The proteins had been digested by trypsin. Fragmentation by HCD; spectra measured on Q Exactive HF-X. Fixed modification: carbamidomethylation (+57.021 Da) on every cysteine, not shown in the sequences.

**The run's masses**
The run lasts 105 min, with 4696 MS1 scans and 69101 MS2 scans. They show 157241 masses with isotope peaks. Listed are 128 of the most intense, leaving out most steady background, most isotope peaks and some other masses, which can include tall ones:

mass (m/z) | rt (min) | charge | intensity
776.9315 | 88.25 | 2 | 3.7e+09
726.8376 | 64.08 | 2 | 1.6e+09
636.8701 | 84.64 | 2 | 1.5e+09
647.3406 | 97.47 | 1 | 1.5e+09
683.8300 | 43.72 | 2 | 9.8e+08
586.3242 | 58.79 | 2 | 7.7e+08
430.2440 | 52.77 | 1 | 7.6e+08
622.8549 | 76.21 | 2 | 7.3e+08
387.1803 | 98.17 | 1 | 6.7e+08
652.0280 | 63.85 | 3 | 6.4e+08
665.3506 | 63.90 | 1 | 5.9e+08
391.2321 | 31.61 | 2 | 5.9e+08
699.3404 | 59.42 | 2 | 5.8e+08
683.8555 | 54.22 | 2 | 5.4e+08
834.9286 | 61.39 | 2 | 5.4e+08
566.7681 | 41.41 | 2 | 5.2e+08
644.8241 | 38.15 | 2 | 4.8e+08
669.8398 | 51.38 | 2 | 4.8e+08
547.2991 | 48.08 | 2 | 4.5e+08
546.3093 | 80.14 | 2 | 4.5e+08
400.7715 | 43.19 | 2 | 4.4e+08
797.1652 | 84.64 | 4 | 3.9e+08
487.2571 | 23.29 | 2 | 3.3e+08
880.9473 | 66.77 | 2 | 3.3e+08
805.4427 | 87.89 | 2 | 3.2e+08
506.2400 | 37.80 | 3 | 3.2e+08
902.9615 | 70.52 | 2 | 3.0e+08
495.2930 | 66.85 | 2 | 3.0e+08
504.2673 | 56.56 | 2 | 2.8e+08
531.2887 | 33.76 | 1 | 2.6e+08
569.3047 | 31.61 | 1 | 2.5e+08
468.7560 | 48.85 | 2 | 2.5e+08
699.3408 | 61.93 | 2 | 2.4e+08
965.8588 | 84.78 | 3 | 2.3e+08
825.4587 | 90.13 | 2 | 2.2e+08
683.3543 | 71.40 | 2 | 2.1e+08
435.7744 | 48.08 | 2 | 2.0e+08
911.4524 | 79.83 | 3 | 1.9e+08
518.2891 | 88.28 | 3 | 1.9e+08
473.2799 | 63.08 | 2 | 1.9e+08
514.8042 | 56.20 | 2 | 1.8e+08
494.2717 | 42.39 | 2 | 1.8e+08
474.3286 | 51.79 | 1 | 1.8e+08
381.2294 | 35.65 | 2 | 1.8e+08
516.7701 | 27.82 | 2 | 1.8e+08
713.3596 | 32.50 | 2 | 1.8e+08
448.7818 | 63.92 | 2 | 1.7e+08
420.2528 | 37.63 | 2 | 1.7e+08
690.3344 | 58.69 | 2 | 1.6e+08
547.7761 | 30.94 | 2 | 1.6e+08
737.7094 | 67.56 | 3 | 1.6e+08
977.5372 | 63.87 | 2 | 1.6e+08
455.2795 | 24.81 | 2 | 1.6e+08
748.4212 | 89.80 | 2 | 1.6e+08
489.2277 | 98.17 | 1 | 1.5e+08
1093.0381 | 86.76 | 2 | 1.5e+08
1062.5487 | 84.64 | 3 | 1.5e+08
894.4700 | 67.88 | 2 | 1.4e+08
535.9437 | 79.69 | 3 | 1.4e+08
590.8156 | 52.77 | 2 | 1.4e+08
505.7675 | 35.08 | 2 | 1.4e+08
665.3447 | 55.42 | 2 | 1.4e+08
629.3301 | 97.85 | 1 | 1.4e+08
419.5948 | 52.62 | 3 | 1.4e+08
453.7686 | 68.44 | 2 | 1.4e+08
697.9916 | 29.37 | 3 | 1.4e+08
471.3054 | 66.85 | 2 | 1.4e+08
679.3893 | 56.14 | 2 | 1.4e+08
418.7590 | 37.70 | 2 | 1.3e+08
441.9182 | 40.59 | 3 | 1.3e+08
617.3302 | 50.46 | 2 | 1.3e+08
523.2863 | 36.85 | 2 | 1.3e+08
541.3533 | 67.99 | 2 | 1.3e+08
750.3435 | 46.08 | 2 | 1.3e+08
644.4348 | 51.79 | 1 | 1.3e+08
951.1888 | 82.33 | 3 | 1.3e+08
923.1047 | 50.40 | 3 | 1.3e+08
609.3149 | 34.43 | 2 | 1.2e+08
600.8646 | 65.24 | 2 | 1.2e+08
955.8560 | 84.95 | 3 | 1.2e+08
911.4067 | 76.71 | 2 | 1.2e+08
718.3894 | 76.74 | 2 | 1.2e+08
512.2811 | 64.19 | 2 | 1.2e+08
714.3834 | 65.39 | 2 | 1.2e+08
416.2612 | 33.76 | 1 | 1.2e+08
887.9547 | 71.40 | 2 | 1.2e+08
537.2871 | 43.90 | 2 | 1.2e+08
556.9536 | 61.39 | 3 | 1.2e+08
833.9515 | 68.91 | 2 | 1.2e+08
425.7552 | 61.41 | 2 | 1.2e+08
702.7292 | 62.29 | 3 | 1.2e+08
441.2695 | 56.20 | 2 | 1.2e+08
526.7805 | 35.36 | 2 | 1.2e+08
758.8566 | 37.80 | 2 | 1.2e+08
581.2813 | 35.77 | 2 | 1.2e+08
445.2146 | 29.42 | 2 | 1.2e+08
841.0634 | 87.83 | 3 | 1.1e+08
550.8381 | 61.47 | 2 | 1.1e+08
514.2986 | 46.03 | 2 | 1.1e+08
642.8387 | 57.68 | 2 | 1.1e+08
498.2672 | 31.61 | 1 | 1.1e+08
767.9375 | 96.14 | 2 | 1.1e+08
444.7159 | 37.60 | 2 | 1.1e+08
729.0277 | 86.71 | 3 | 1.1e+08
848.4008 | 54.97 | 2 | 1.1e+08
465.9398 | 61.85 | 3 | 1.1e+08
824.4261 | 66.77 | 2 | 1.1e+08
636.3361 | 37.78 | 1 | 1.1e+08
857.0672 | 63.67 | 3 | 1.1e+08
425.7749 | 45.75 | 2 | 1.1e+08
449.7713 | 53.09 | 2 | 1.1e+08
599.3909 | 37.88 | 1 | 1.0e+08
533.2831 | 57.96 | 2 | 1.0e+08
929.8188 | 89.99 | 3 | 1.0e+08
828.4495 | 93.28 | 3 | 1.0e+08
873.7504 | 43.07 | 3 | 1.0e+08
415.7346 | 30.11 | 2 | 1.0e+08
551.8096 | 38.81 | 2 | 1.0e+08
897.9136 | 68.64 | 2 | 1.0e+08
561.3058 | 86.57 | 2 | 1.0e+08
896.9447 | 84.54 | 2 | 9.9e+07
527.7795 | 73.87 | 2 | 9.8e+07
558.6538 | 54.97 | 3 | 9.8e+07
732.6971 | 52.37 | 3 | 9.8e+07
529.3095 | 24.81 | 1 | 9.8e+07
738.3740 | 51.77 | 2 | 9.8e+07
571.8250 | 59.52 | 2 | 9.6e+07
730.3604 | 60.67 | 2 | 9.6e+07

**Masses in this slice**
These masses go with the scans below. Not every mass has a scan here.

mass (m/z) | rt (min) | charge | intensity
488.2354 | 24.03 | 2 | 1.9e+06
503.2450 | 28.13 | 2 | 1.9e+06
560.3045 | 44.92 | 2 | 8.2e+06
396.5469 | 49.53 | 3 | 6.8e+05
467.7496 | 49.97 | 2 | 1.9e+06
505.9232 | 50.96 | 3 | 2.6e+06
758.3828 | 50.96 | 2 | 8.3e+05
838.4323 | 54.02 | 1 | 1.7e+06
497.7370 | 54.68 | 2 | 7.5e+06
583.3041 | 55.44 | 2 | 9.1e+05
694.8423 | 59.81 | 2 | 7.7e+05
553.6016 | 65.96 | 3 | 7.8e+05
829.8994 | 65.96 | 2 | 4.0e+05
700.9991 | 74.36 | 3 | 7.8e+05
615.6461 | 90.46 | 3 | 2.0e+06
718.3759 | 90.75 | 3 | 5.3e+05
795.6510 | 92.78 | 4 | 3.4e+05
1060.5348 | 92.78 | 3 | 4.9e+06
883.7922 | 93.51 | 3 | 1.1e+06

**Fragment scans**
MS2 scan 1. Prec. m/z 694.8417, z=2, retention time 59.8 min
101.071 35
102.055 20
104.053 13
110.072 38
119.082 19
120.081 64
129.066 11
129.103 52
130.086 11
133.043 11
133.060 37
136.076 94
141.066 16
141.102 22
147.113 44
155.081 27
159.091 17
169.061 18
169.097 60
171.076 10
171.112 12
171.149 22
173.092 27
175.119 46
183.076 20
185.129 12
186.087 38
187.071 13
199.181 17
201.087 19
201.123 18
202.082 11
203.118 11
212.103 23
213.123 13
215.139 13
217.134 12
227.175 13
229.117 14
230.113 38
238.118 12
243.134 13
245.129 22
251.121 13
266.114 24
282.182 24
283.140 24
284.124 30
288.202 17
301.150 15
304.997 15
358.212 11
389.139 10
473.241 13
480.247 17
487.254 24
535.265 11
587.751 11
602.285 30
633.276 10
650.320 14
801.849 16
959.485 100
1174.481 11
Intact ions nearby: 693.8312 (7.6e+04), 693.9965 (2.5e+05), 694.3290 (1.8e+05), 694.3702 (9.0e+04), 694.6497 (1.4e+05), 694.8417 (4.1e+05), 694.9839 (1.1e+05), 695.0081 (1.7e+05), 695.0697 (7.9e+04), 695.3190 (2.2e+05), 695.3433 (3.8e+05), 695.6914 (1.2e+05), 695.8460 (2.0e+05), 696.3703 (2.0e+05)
Assignments:
y1 +K 147.113
y3 +YY 473.241
y4 +E 602.285
y7 +PFI 959.485
y7^2 480.247
b2 +EA 201.087
y1-H2O 129.103
y1-NH3 130.086
y8-H2O^2 535.265
b2-H2O 183.076
b3-H2O 284.124
a1 102.055
a2 173.092
int. ATQ-H2O 283.140
int. ATQ 301.150
int. PFI 358.212
int. PFIE 487.254
int. PFIEY 650.320
imm Q 101.071
imm F 120.081
imm Y 136.076
Plausible peptides:
#1 EATQPFIEYYK - moderate

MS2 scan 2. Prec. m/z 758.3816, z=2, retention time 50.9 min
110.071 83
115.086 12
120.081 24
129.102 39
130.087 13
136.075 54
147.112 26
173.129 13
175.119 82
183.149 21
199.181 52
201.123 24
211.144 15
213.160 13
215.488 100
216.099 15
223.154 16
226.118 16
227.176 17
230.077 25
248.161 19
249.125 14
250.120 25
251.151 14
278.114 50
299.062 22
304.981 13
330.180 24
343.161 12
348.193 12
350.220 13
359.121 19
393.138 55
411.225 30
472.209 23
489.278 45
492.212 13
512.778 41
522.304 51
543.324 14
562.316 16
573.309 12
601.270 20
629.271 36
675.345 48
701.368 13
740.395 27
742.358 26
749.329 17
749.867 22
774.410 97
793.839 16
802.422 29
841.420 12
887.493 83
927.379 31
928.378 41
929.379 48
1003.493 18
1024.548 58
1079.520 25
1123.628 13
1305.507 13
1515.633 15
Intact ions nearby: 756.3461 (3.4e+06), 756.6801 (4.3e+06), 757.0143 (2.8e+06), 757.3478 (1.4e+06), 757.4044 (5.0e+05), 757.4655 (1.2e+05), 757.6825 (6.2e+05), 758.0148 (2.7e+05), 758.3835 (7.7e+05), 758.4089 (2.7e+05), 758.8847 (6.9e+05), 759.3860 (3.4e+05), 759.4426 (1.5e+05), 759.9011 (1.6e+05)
Assignments:
y1 +R 175.119
y5 489.278
y7 +AD 675.345
y8 +V 774.410
y9 +I 887.493
y10 +H 1024.548
y10^2 512.778
y11 +V 1123.628
y11^2 562.316
y13^2 +YD 701.368
b2 +NY 278.114
b3 +D 393.138
b4 +V 492.212
b5 +H 629.271
b6 +I 742.358
b7 +V 841.420
a2 250.120
a5 601.270
parent-NH3^2 749.867
int. IV 213.160
int. HI-CO 223.154
int. HI 251.151
int. VADG 343.161
int. VHI 350.220
imm H 110.071
imm Y 136.075
Plausible peptides:
#1 NYDVHIVADGVSAR - very high

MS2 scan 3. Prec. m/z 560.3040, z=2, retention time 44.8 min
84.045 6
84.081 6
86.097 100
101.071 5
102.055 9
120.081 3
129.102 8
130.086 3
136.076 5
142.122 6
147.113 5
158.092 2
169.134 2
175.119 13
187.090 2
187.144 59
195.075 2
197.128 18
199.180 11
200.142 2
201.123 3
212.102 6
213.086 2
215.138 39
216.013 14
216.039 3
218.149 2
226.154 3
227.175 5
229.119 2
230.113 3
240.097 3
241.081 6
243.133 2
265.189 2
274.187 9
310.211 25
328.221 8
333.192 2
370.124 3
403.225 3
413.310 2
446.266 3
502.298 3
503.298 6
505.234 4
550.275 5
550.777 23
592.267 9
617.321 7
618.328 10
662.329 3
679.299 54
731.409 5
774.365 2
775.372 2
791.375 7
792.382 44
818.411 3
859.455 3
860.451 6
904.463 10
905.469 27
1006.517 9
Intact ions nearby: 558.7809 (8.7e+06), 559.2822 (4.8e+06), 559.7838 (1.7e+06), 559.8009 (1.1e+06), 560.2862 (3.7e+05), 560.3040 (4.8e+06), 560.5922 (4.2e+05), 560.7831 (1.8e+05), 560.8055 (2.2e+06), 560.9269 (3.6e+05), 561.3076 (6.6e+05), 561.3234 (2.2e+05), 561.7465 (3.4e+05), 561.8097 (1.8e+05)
Assignments:
y1 +K 147.113
y2 +A 218.149
y4 +EV 446.266
y6 +TD 662.329
y7 +E 791.375
y8 +I 904.463
b2 +TL 215.138
b3 +I 328.221
y1-H2O 129.102
y1-NH3 130.086
y2-NH3 201.123
b2-H2O 197.128
b3-H2O 310.211
a2 187.144
int. LI-CO 199.180
int. LI 227.175
int. EV 229.119
int. IE 243.133
imm E-H2O 84.045
imm K-NH3 84.081
imm L/I 86.097
imm E 102.055
y7 13C 792.382
y8 13C 905.469
Plausible peptides:
#1 TLIETDEVAK isolated at M+1 - very high

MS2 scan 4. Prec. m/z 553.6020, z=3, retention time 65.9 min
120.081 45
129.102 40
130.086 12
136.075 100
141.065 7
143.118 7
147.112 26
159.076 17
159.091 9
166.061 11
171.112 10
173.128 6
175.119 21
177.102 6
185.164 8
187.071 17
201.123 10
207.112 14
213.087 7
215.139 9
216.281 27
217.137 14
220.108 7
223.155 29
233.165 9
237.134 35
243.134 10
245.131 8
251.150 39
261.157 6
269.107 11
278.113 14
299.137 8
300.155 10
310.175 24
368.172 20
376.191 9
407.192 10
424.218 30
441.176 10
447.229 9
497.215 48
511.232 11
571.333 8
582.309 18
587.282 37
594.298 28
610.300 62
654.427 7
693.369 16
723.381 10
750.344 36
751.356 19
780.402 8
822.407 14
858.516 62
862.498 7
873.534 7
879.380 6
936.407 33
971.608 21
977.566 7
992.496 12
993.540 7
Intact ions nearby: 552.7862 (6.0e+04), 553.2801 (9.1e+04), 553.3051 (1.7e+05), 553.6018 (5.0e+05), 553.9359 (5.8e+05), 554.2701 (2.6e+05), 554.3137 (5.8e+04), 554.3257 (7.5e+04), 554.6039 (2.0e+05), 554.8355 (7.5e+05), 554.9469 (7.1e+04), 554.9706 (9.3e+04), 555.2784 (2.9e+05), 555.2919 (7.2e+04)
Assignments:
y1 +K 147.112
y2 +Y 310.175
y3 +N 424.218
y4 +Y 587.282
y5 +Y 750.344
y6 +E 879.380
y7 +G 936.407
b2 +VH 237.134
b3 +M 368.172
b4 +E 497.215
b5 +L 610.300
b6 +L 723.381
b7 +G 780.402
y1-H2O 129.102
y1-NH3 130.086
y3-NH3 407.192
a5 582.309
int. LG-CO 143.118
int. GE-CO 159.076
int. LG 171.112
int. GE 187.071
int. EL-CO 215.139
int. EL 243.134
int. HM 269.107
int. YN 278.113
int. LGE 300.155
int. YYN 441.176
int. HMEL 511.232
imm Y 136.075
Plausible peptides:
#1 VHMELLGEYYNYK - very high

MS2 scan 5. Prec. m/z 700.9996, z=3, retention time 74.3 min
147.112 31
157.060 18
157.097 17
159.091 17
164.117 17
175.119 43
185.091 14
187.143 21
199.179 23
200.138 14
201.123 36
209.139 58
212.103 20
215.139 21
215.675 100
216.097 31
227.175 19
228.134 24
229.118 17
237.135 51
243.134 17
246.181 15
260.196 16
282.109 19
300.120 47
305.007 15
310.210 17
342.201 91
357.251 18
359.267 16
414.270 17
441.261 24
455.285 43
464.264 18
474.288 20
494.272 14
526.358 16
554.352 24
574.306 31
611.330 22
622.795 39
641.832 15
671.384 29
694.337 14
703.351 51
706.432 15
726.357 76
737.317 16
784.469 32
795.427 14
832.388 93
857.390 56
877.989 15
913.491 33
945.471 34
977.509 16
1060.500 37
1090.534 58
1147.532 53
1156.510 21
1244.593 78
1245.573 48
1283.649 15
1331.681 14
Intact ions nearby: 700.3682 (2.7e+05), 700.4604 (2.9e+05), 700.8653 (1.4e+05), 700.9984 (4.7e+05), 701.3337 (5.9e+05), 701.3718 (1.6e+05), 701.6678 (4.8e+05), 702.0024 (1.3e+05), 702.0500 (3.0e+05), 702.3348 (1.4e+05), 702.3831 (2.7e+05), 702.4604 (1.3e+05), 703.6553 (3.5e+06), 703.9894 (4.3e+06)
Assignments:
y1 +R 175.119
y4 +YVH 574.306
y5 +E 703.351
y6 +E 832.388
y7 +I 945.471
y8 +D 1060.500
y9 +S 1147.532
y10 +P 1244.593
y10^2 622.795
b2 +HV 237.135
b4 +IN 464.264
b5 +F 611.330
b6 +D 726.357
b7 +M 857.390
b10 +PSD 1156.510
y12-NH3^2 737.317
a2 209.139
int. PSD-H2O 282.109
int. PSD 300.120
Plausible peptides:
#1 HVINFDMPSDIEEYVHR - very high

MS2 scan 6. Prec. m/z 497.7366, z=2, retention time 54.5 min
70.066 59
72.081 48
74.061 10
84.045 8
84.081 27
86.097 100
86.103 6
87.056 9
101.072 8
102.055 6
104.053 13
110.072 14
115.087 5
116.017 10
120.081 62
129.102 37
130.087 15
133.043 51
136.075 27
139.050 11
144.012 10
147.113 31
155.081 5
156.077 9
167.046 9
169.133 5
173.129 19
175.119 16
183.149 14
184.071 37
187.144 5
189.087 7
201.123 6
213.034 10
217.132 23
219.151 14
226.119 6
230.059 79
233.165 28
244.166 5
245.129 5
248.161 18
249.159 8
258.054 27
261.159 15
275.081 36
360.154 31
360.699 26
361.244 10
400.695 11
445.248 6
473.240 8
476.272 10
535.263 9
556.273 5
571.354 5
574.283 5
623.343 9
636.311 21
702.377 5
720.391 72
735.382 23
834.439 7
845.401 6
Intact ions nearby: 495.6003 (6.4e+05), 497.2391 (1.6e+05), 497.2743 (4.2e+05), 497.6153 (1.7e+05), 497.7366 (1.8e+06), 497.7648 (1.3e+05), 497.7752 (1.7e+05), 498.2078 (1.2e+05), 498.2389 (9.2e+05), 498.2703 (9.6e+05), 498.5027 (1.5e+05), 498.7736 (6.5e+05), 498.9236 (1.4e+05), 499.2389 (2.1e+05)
Assignments:
y1 +K 147.113
y2 +T 248.161
y3 +L 361.244
y4 +D 476.272
y5 +F 623.343
y6 +P 720.391
y6^2 360.699
y7 +N 834.439
b2 +CN 275.081
y1-H2O 129.102
y1-NH3 130.087
y6-H2O 702.377
b2-NH3 258.054
a1 133.043
int. PF-CO 217.132
int. PF 245.129
int. PFD 360.154
int. PFDL 473.240
int. PFDLT 574.283
imm P 70.066
imm T 74.061
imm K-NH3 84.081
imm L/I 86.097
imm N 87.056
imm F 120.081
Plausible peptides:
#1 CNPFDLTK - very high

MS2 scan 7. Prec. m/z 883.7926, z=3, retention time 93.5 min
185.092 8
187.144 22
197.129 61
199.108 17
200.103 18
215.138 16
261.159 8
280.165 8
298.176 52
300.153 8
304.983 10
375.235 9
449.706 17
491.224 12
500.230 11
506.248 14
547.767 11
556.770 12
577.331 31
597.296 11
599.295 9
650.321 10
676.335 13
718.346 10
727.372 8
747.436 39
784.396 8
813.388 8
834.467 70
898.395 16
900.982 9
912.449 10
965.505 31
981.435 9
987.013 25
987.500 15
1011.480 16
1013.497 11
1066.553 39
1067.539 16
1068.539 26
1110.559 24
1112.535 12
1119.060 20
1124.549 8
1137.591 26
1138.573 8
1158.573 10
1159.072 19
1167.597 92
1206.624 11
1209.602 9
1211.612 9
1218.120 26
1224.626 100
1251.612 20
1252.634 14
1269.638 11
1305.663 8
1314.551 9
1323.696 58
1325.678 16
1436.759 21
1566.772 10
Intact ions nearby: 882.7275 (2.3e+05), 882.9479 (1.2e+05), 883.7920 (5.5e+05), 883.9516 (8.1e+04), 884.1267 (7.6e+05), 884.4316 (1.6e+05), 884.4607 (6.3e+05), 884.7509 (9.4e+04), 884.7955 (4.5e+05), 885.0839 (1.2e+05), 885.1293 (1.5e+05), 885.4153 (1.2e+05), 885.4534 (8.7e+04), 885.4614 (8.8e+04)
Assignments: -
Plausible peptides: unknown

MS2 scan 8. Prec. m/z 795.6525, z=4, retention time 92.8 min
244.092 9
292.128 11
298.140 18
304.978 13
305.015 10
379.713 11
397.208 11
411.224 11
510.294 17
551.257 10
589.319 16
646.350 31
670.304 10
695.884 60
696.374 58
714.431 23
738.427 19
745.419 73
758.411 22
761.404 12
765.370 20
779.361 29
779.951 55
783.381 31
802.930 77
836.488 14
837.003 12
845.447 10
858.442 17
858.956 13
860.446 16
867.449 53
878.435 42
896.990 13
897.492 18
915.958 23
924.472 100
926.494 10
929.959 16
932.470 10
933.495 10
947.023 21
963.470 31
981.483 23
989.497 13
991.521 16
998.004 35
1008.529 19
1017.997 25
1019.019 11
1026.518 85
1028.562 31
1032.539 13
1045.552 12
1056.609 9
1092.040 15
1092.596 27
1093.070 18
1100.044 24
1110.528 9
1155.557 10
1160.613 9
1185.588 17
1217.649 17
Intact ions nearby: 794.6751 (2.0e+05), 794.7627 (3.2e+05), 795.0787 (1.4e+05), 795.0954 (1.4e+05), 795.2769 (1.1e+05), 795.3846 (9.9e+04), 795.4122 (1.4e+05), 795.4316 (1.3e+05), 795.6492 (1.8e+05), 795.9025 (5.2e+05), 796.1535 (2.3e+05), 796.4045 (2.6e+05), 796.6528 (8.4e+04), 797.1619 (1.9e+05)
Assignments:
y10^2 589.319
y11^2 +N 646.350
y12^2 +V 695.884
y13^2 +V 745.419
y14^2 +D 802.930
y15^2 +E 867.449
y16^2 +N 924.472
y17^2 +F 998.004
y18^2 +G 1026.518
y19^2 +F 1100.044
b4 411.224
b5 +V 510.294
b8 +GES 783.381
b10 +PT 981.483
b12 +FG 1185.588
y10-NH3 1160.613
y15-H2O^2 858.442
y16-NH3^2 915.958
y17-NH3^2 989.497
y18-NH3^2 1017.997
b8-H2O 765.370
b10-H2O 963.470
b11-H2O 1110.528
int. NE 244.092
int. PEA 298.140
int. PEAV 397.208
Plausible peptides:
#1 LPEAVGESPTFGFNEDVVNSFFRPTGPLR - high

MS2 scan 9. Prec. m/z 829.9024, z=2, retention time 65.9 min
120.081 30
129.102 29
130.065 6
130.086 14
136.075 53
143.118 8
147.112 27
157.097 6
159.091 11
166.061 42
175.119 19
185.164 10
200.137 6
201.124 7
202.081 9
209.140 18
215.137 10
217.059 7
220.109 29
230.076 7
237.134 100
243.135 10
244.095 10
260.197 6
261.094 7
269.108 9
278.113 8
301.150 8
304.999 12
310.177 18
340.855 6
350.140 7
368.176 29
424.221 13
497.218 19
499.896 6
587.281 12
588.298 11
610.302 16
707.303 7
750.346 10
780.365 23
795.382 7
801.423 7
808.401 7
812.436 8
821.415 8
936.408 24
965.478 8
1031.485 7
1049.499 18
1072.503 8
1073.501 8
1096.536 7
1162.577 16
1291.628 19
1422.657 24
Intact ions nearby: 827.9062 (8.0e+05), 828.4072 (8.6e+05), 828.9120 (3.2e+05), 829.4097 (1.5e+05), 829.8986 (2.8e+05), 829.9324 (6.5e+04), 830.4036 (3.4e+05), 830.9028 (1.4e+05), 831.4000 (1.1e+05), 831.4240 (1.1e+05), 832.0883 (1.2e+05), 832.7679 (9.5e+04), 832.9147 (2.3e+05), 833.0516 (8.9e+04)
Same neutral mass as scan 4, at another charge and at about the same time. Shared peaks include that scan's b4, b5, y1, y2, y3, y4, y5 and y7.
Assignments:
y1 +K 147.112
y2 +Y 310.177
y3 +N 424.221
y4 +Y 587.281
y5 +Y 750.346
y7 +GE 936.408
y8 +L 1049.499
y9 +L 1162.577
y10 +E 1291.628
y11 +M 1422.657
y12^2 +H 780.365
b2 +VH 237.134
b3 +M 368.176
b4 +E 497.218
b5 +L 610.302
b9 1072.503
y1-H2O 129.102
y1-NH3 130.086
y8-H2O 1031.485
a2 209.140
int. EL-CO 215.137
int. EL 243.135
int. HM 269.108
int. YN 278.113
imm Y 136.075
b9 13C 1073.501
Plausible peptides:
#1 VHMELLGEYYNYK - very high

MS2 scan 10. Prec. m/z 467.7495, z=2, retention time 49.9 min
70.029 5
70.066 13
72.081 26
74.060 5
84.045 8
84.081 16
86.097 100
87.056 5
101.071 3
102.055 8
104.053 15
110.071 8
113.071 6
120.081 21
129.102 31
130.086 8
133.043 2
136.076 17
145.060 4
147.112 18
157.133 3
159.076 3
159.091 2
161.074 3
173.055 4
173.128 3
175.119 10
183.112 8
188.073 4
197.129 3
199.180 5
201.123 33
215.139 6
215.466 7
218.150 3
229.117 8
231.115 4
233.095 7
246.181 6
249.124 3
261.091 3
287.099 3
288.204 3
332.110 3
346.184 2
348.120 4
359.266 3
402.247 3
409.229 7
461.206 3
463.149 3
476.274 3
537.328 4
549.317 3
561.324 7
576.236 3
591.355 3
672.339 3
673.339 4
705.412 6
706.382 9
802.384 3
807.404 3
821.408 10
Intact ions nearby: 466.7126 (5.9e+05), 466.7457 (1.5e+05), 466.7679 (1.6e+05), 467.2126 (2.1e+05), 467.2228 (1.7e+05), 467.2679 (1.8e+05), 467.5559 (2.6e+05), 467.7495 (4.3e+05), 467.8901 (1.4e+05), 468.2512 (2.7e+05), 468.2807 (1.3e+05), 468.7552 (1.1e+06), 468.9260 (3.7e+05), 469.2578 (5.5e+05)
Assignments:
y1 +K 147.112
y2 +V 246.181
y3 +L 359.266
y5 +TM 591.355
y6 +D 706.382
y7 +D 821.408
b2 +LD 229.117
b5 +DTM 576.236
y1-H2O 129.102
y1-NH3 130.086
a2 201.123
int. TM 233.095
int. DDT 332.110
int. DTM 348.120
int. DTML 461.206
int. DDTM 463.149
imm V 72.081
imm T 74.060
imm K-NH3 84.081
imm L/I 86.097
imm M 104.053
Plausible peptides:
#1 LDDTMLVK - very high

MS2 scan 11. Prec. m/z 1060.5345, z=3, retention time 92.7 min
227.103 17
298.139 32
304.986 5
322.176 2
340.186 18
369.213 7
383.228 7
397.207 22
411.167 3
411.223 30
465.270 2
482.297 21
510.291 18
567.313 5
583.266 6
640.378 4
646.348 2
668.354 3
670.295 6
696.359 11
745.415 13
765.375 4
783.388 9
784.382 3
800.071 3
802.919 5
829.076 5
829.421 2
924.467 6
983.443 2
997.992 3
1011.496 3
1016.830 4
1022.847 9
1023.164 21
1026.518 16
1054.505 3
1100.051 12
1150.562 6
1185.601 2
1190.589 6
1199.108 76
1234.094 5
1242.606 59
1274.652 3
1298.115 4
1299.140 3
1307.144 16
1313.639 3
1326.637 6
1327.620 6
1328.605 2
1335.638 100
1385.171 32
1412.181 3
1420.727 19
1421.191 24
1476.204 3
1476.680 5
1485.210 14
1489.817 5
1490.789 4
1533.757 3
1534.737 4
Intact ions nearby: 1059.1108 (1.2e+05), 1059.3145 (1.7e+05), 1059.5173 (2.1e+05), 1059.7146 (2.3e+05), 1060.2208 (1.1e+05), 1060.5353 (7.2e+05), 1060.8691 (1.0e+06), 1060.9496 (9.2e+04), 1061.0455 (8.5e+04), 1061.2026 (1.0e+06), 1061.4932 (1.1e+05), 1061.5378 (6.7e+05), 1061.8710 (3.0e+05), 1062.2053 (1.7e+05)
Same neutral mass as scan 8, in a different charge state and at about the same time. Shared peaks include scan 8's b12, y11^2, y13^2, y14^2, y16^2, y17^2, y18^2 and y19^2.
Assignments:
y6 640.378
y11^2 646.348
y13 +VV 1489.817
y13^2 745.415
y14^2 +D 802.919
y16^2 +NE 924.467
y17^2 +F 997.992
y18^2 +G 1026.518
y19^2 +F 1100.051
y20^2 +T 1150.562
y21^2 +P 1199.108
y22^2 +S 1242.606
y23^2 +E 1307.144
y24^2 +G 1335.638
y25^2 +V 1385.171
y26^2 +A 1420.727
y27^2 +E 1485.210
y28^2 +P 1533.757
b3 +LPE 340.186
b4 +A 411.223
b5 +V 510.291
b6 +G 567.313
b7 +E 696.359
b8 +S 783.388
b12 1185.601
y11-NH3 1274.652
y21-NH3^2 1190.589
y22-NH3^2 1234.094
y23-H2O^2 1298.115
y24-H2O^2 1326.637
y26-NH3^2 1412.181
y27-H2O^2 1476.204
b3-H2O 322.176
b8-H2O 765.375
a4 383.228
a5 482.297
int. PE 227.103
int. PEA 298.139
int. TGPL 369.213
int. PEAV 397.207
Plausible peptides:
#1 LPEAVGESPTFGFNEDVVNSFFRPTGPLR - very high

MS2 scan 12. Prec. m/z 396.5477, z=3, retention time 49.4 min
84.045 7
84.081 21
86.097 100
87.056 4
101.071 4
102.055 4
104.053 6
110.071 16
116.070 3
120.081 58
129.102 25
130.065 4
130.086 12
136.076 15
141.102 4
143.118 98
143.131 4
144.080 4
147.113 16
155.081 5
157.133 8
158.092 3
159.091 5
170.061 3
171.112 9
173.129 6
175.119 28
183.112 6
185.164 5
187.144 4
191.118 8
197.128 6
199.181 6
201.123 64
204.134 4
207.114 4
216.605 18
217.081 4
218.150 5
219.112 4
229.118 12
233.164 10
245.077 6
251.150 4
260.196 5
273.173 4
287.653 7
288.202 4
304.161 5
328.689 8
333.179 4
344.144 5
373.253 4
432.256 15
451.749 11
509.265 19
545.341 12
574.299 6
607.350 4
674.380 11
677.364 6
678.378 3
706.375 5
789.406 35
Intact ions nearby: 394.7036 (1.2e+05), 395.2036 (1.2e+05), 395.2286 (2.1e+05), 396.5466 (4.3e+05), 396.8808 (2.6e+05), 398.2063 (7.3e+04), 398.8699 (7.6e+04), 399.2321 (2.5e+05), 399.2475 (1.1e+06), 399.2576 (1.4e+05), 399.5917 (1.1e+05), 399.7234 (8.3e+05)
Assignments:
y1 +R 175.119
y2 +E 304.161
y3 +K 432.256
y4 +I 545.341
y4^2 273.173
y5 +E 674.380
y6 +D 789.406
y7^2 +L 451.749
y8^2 +D 509.265
b2 +GI 171.112
y1-NH3 158.092
y5-H2O^2 328.689
a2 143.118
int. ID-CO 201.123
int. DE-CO 217.081
int. ID 229.118
int. DE 245.077
int. DLD 344.144
imm E-H2O 84.045
imm K-NH3 84.081
imm L/I 86.097
imm E 102.055
Plausible peptides:
#1 GIDLDEIKER - very high

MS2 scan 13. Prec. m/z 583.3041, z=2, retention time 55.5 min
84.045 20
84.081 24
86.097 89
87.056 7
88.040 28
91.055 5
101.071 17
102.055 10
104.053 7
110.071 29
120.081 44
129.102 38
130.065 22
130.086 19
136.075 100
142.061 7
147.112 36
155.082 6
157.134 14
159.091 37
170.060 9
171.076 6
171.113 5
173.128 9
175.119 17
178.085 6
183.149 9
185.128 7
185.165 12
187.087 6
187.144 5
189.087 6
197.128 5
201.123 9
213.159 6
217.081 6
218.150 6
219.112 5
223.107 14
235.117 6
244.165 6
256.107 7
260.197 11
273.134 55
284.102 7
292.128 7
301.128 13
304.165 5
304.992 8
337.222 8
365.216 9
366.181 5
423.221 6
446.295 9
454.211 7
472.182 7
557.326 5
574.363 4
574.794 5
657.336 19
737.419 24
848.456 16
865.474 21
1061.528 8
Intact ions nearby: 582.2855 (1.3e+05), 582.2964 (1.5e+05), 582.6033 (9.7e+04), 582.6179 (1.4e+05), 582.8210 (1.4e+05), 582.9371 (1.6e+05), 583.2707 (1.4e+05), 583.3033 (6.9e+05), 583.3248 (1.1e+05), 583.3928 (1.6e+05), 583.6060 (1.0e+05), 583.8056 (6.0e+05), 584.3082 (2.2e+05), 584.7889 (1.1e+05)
Assignments:
y1 +K 147.112
y2 +I 260.197
y4 +SV 446.295
y5 +Q 574.363
y6 +Y 737.419
y7 +Q 865.474
b2 +NW 301.128
y1-H2O 129.102
y1-NH3 130.086
y5-NH3 557.326
y7-NH3 848.456
b2-NH3 284.102
a1 87.056
a2 273.134
parent-NH3^2 574.794
int. VI-CO 185.165
int. VI 213.159
int. QY 292.128
imm Q-NH3 84.045
imm K-NH3 84.081
imm L/I 86.097
imm Q 101.071
imm Y 136.075
imm W 159.091
Plausible peptides:
#1 NWQYQSVIK - very high

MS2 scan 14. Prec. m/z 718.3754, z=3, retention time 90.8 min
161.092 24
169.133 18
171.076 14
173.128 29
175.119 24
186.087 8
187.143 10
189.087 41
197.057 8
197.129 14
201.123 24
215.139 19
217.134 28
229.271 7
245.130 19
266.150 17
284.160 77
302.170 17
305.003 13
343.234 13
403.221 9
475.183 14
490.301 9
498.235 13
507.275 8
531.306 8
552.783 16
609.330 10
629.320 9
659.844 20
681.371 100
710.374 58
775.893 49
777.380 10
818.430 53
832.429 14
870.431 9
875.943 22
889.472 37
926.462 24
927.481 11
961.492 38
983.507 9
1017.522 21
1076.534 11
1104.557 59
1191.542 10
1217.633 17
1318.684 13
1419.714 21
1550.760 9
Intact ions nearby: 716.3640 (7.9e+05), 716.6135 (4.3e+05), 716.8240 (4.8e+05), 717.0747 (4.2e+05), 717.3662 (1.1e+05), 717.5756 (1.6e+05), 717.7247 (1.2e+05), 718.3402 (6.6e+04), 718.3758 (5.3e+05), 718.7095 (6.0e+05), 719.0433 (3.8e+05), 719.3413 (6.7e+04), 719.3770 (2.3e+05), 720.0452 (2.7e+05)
Assignments:
y1 +R 175.119
y5 681.371
y6 +H 818.430
y7 +A 889.472
y8 +Q 1017.522
y9 +S 1104.557
y9^2 552.783
y10 +L 1217.633
y10^2 609.330
y11 +T 1318.684
y11^2 659.844
y12 +T 1419.714
y12^2 710.374
y13 +M 1550.760
y13^2 775.893
y14^2 +L 832.429
y15^2 +S 875.943
y16^2 +T 926.462
b2 +TS 189.087
b3 +L 302.170
b4 +T 403.221
b2-H2O 171.076
b3-H2O 284.160
a2 161.092
int. SL-CO 173.128
int. LT-CO 187.143
int. LT-H2O 197.129
int. SL 201.123
int. LT 215.139
int. LM 245.130
Plausible peptides:
#1 TSLTSLMTTLSQAHPYFVR - very high

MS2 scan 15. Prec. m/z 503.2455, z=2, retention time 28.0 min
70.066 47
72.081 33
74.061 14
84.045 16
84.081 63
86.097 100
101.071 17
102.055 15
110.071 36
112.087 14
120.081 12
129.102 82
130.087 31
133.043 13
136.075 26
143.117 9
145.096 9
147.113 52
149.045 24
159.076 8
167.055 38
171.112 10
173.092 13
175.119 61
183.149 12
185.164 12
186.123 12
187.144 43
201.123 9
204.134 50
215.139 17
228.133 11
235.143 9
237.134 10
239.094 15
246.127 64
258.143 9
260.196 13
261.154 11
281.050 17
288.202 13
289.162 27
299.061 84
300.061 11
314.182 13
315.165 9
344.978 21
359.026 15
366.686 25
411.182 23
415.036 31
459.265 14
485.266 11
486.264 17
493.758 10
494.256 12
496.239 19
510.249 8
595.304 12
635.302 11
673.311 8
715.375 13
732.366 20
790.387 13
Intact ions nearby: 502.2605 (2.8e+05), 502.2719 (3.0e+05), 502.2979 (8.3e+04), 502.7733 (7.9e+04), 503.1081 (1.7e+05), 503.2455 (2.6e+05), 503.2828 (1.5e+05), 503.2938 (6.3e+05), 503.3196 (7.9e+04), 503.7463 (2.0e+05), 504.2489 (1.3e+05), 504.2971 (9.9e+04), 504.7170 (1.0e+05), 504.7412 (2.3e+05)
Assignments:
y1 +K 147.113
y2 +G 204.134
y4 +YE 496.239
y5 +V 595.304
y6 +H 732.366
y6^2 366.686
b3 +CIH 411.182
b4 +V 510.249
b5 +Y 673.311
y1-H2O 129.102
y1-NH3 130.087
y2-H2O 186.123
y3-H2O 315.165
a1 133.043
a2 246.127
imm V 72.081
imm E-H2O 84.045
imm K-NH3 84.081
imm L/I 86.097
imm E 102.055
imm H 110.071
imm Y 136.075
Plausible peptides:
#1 CIHVYEGK - very high

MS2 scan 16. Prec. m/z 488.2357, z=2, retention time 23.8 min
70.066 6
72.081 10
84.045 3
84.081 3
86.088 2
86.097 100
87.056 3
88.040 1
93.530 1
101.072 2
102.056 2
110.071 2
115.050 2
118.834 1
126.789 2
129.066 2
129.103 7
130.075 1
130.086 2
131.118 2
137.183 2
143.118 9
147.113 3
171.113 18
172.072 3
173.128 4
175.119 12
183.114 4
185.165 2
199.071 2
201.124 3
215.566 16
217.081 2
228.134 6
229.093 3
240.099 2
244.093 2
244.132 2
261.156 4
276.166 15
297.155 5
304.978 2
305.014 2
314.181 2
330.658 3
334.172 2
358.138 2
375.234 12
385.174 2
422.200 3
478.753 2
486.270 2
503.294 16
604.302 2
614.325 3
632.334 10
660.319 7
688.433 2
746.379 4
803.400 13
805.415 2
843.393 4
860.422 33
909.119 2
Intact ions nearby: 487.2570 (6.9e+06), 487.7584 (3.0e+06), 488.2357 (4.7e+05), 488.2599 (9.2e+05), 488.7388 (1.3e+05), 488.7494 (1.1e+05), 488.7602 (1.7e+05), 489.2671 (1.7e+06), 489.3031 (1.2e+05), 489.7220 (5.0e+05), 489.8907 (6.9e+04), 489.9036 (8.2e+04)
Assignments:
y1 +K 147.113
y3 +LD 375.234
y6 +AGE 632.334
y8 +GG 746.379
y9 +G 803.400
y10 +G 860.422
b2 +NG 172.072
b3 +G 229.093
y1-H2O 129.103
y1-NH3 130.086
y2-H2O 244.132
y6-H2O 614.325
y10-NH3 843.393
y10-NH3^2 422.200
a1 87.056
int. GG 115.050
imm E-H2O 84.045
imm K-NH3 84.081
imm L/I 86.097
imm D 88.040
imm E 102.056
Plausible peptides:
#1 NGGGGAGELDK isolated at M+1 - high

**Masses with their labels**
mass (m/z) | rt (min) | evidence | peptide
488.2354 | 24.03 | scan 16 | NGGGGAGELDK isolated at M+1
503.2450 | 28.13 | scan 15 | CIHVYEGK
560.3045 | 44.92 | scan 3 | TLIETDEVAK isolated at M+1
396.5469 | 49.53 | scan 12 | GIDLDEIKER
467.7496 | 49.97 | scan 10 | LDDTMLVK
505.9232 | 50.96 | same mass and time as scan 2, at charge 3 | NYDVHIVADGVSAR
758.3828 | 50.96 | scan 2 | NYDVHIVADGVSAR
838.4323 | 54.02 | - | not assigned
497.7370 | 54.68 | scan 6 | CNPFDLTK
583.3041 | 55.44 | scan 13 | NWQYQSVIK
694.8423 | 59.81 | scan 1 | EATQPFIEYYK (uncertain)
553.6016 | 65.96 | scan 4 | VHMELLGEYYNYK
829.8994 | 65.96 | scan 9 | VHMELLGEYYNYK
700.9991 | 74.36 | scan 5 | HVINFDMPSDIEEYVHR
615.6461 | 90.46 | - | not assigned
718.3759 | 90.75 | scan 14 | TSLTSLMTTLSQAHPYFVR
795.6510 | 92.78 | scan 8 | LPEAVGESPTFGFNEDVVNSFFRPTGPLR
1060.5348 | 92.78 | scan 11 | LPEAVGESPTFGFNEDVVNSFFRPTGPLR
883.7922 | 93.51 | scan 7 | not assigned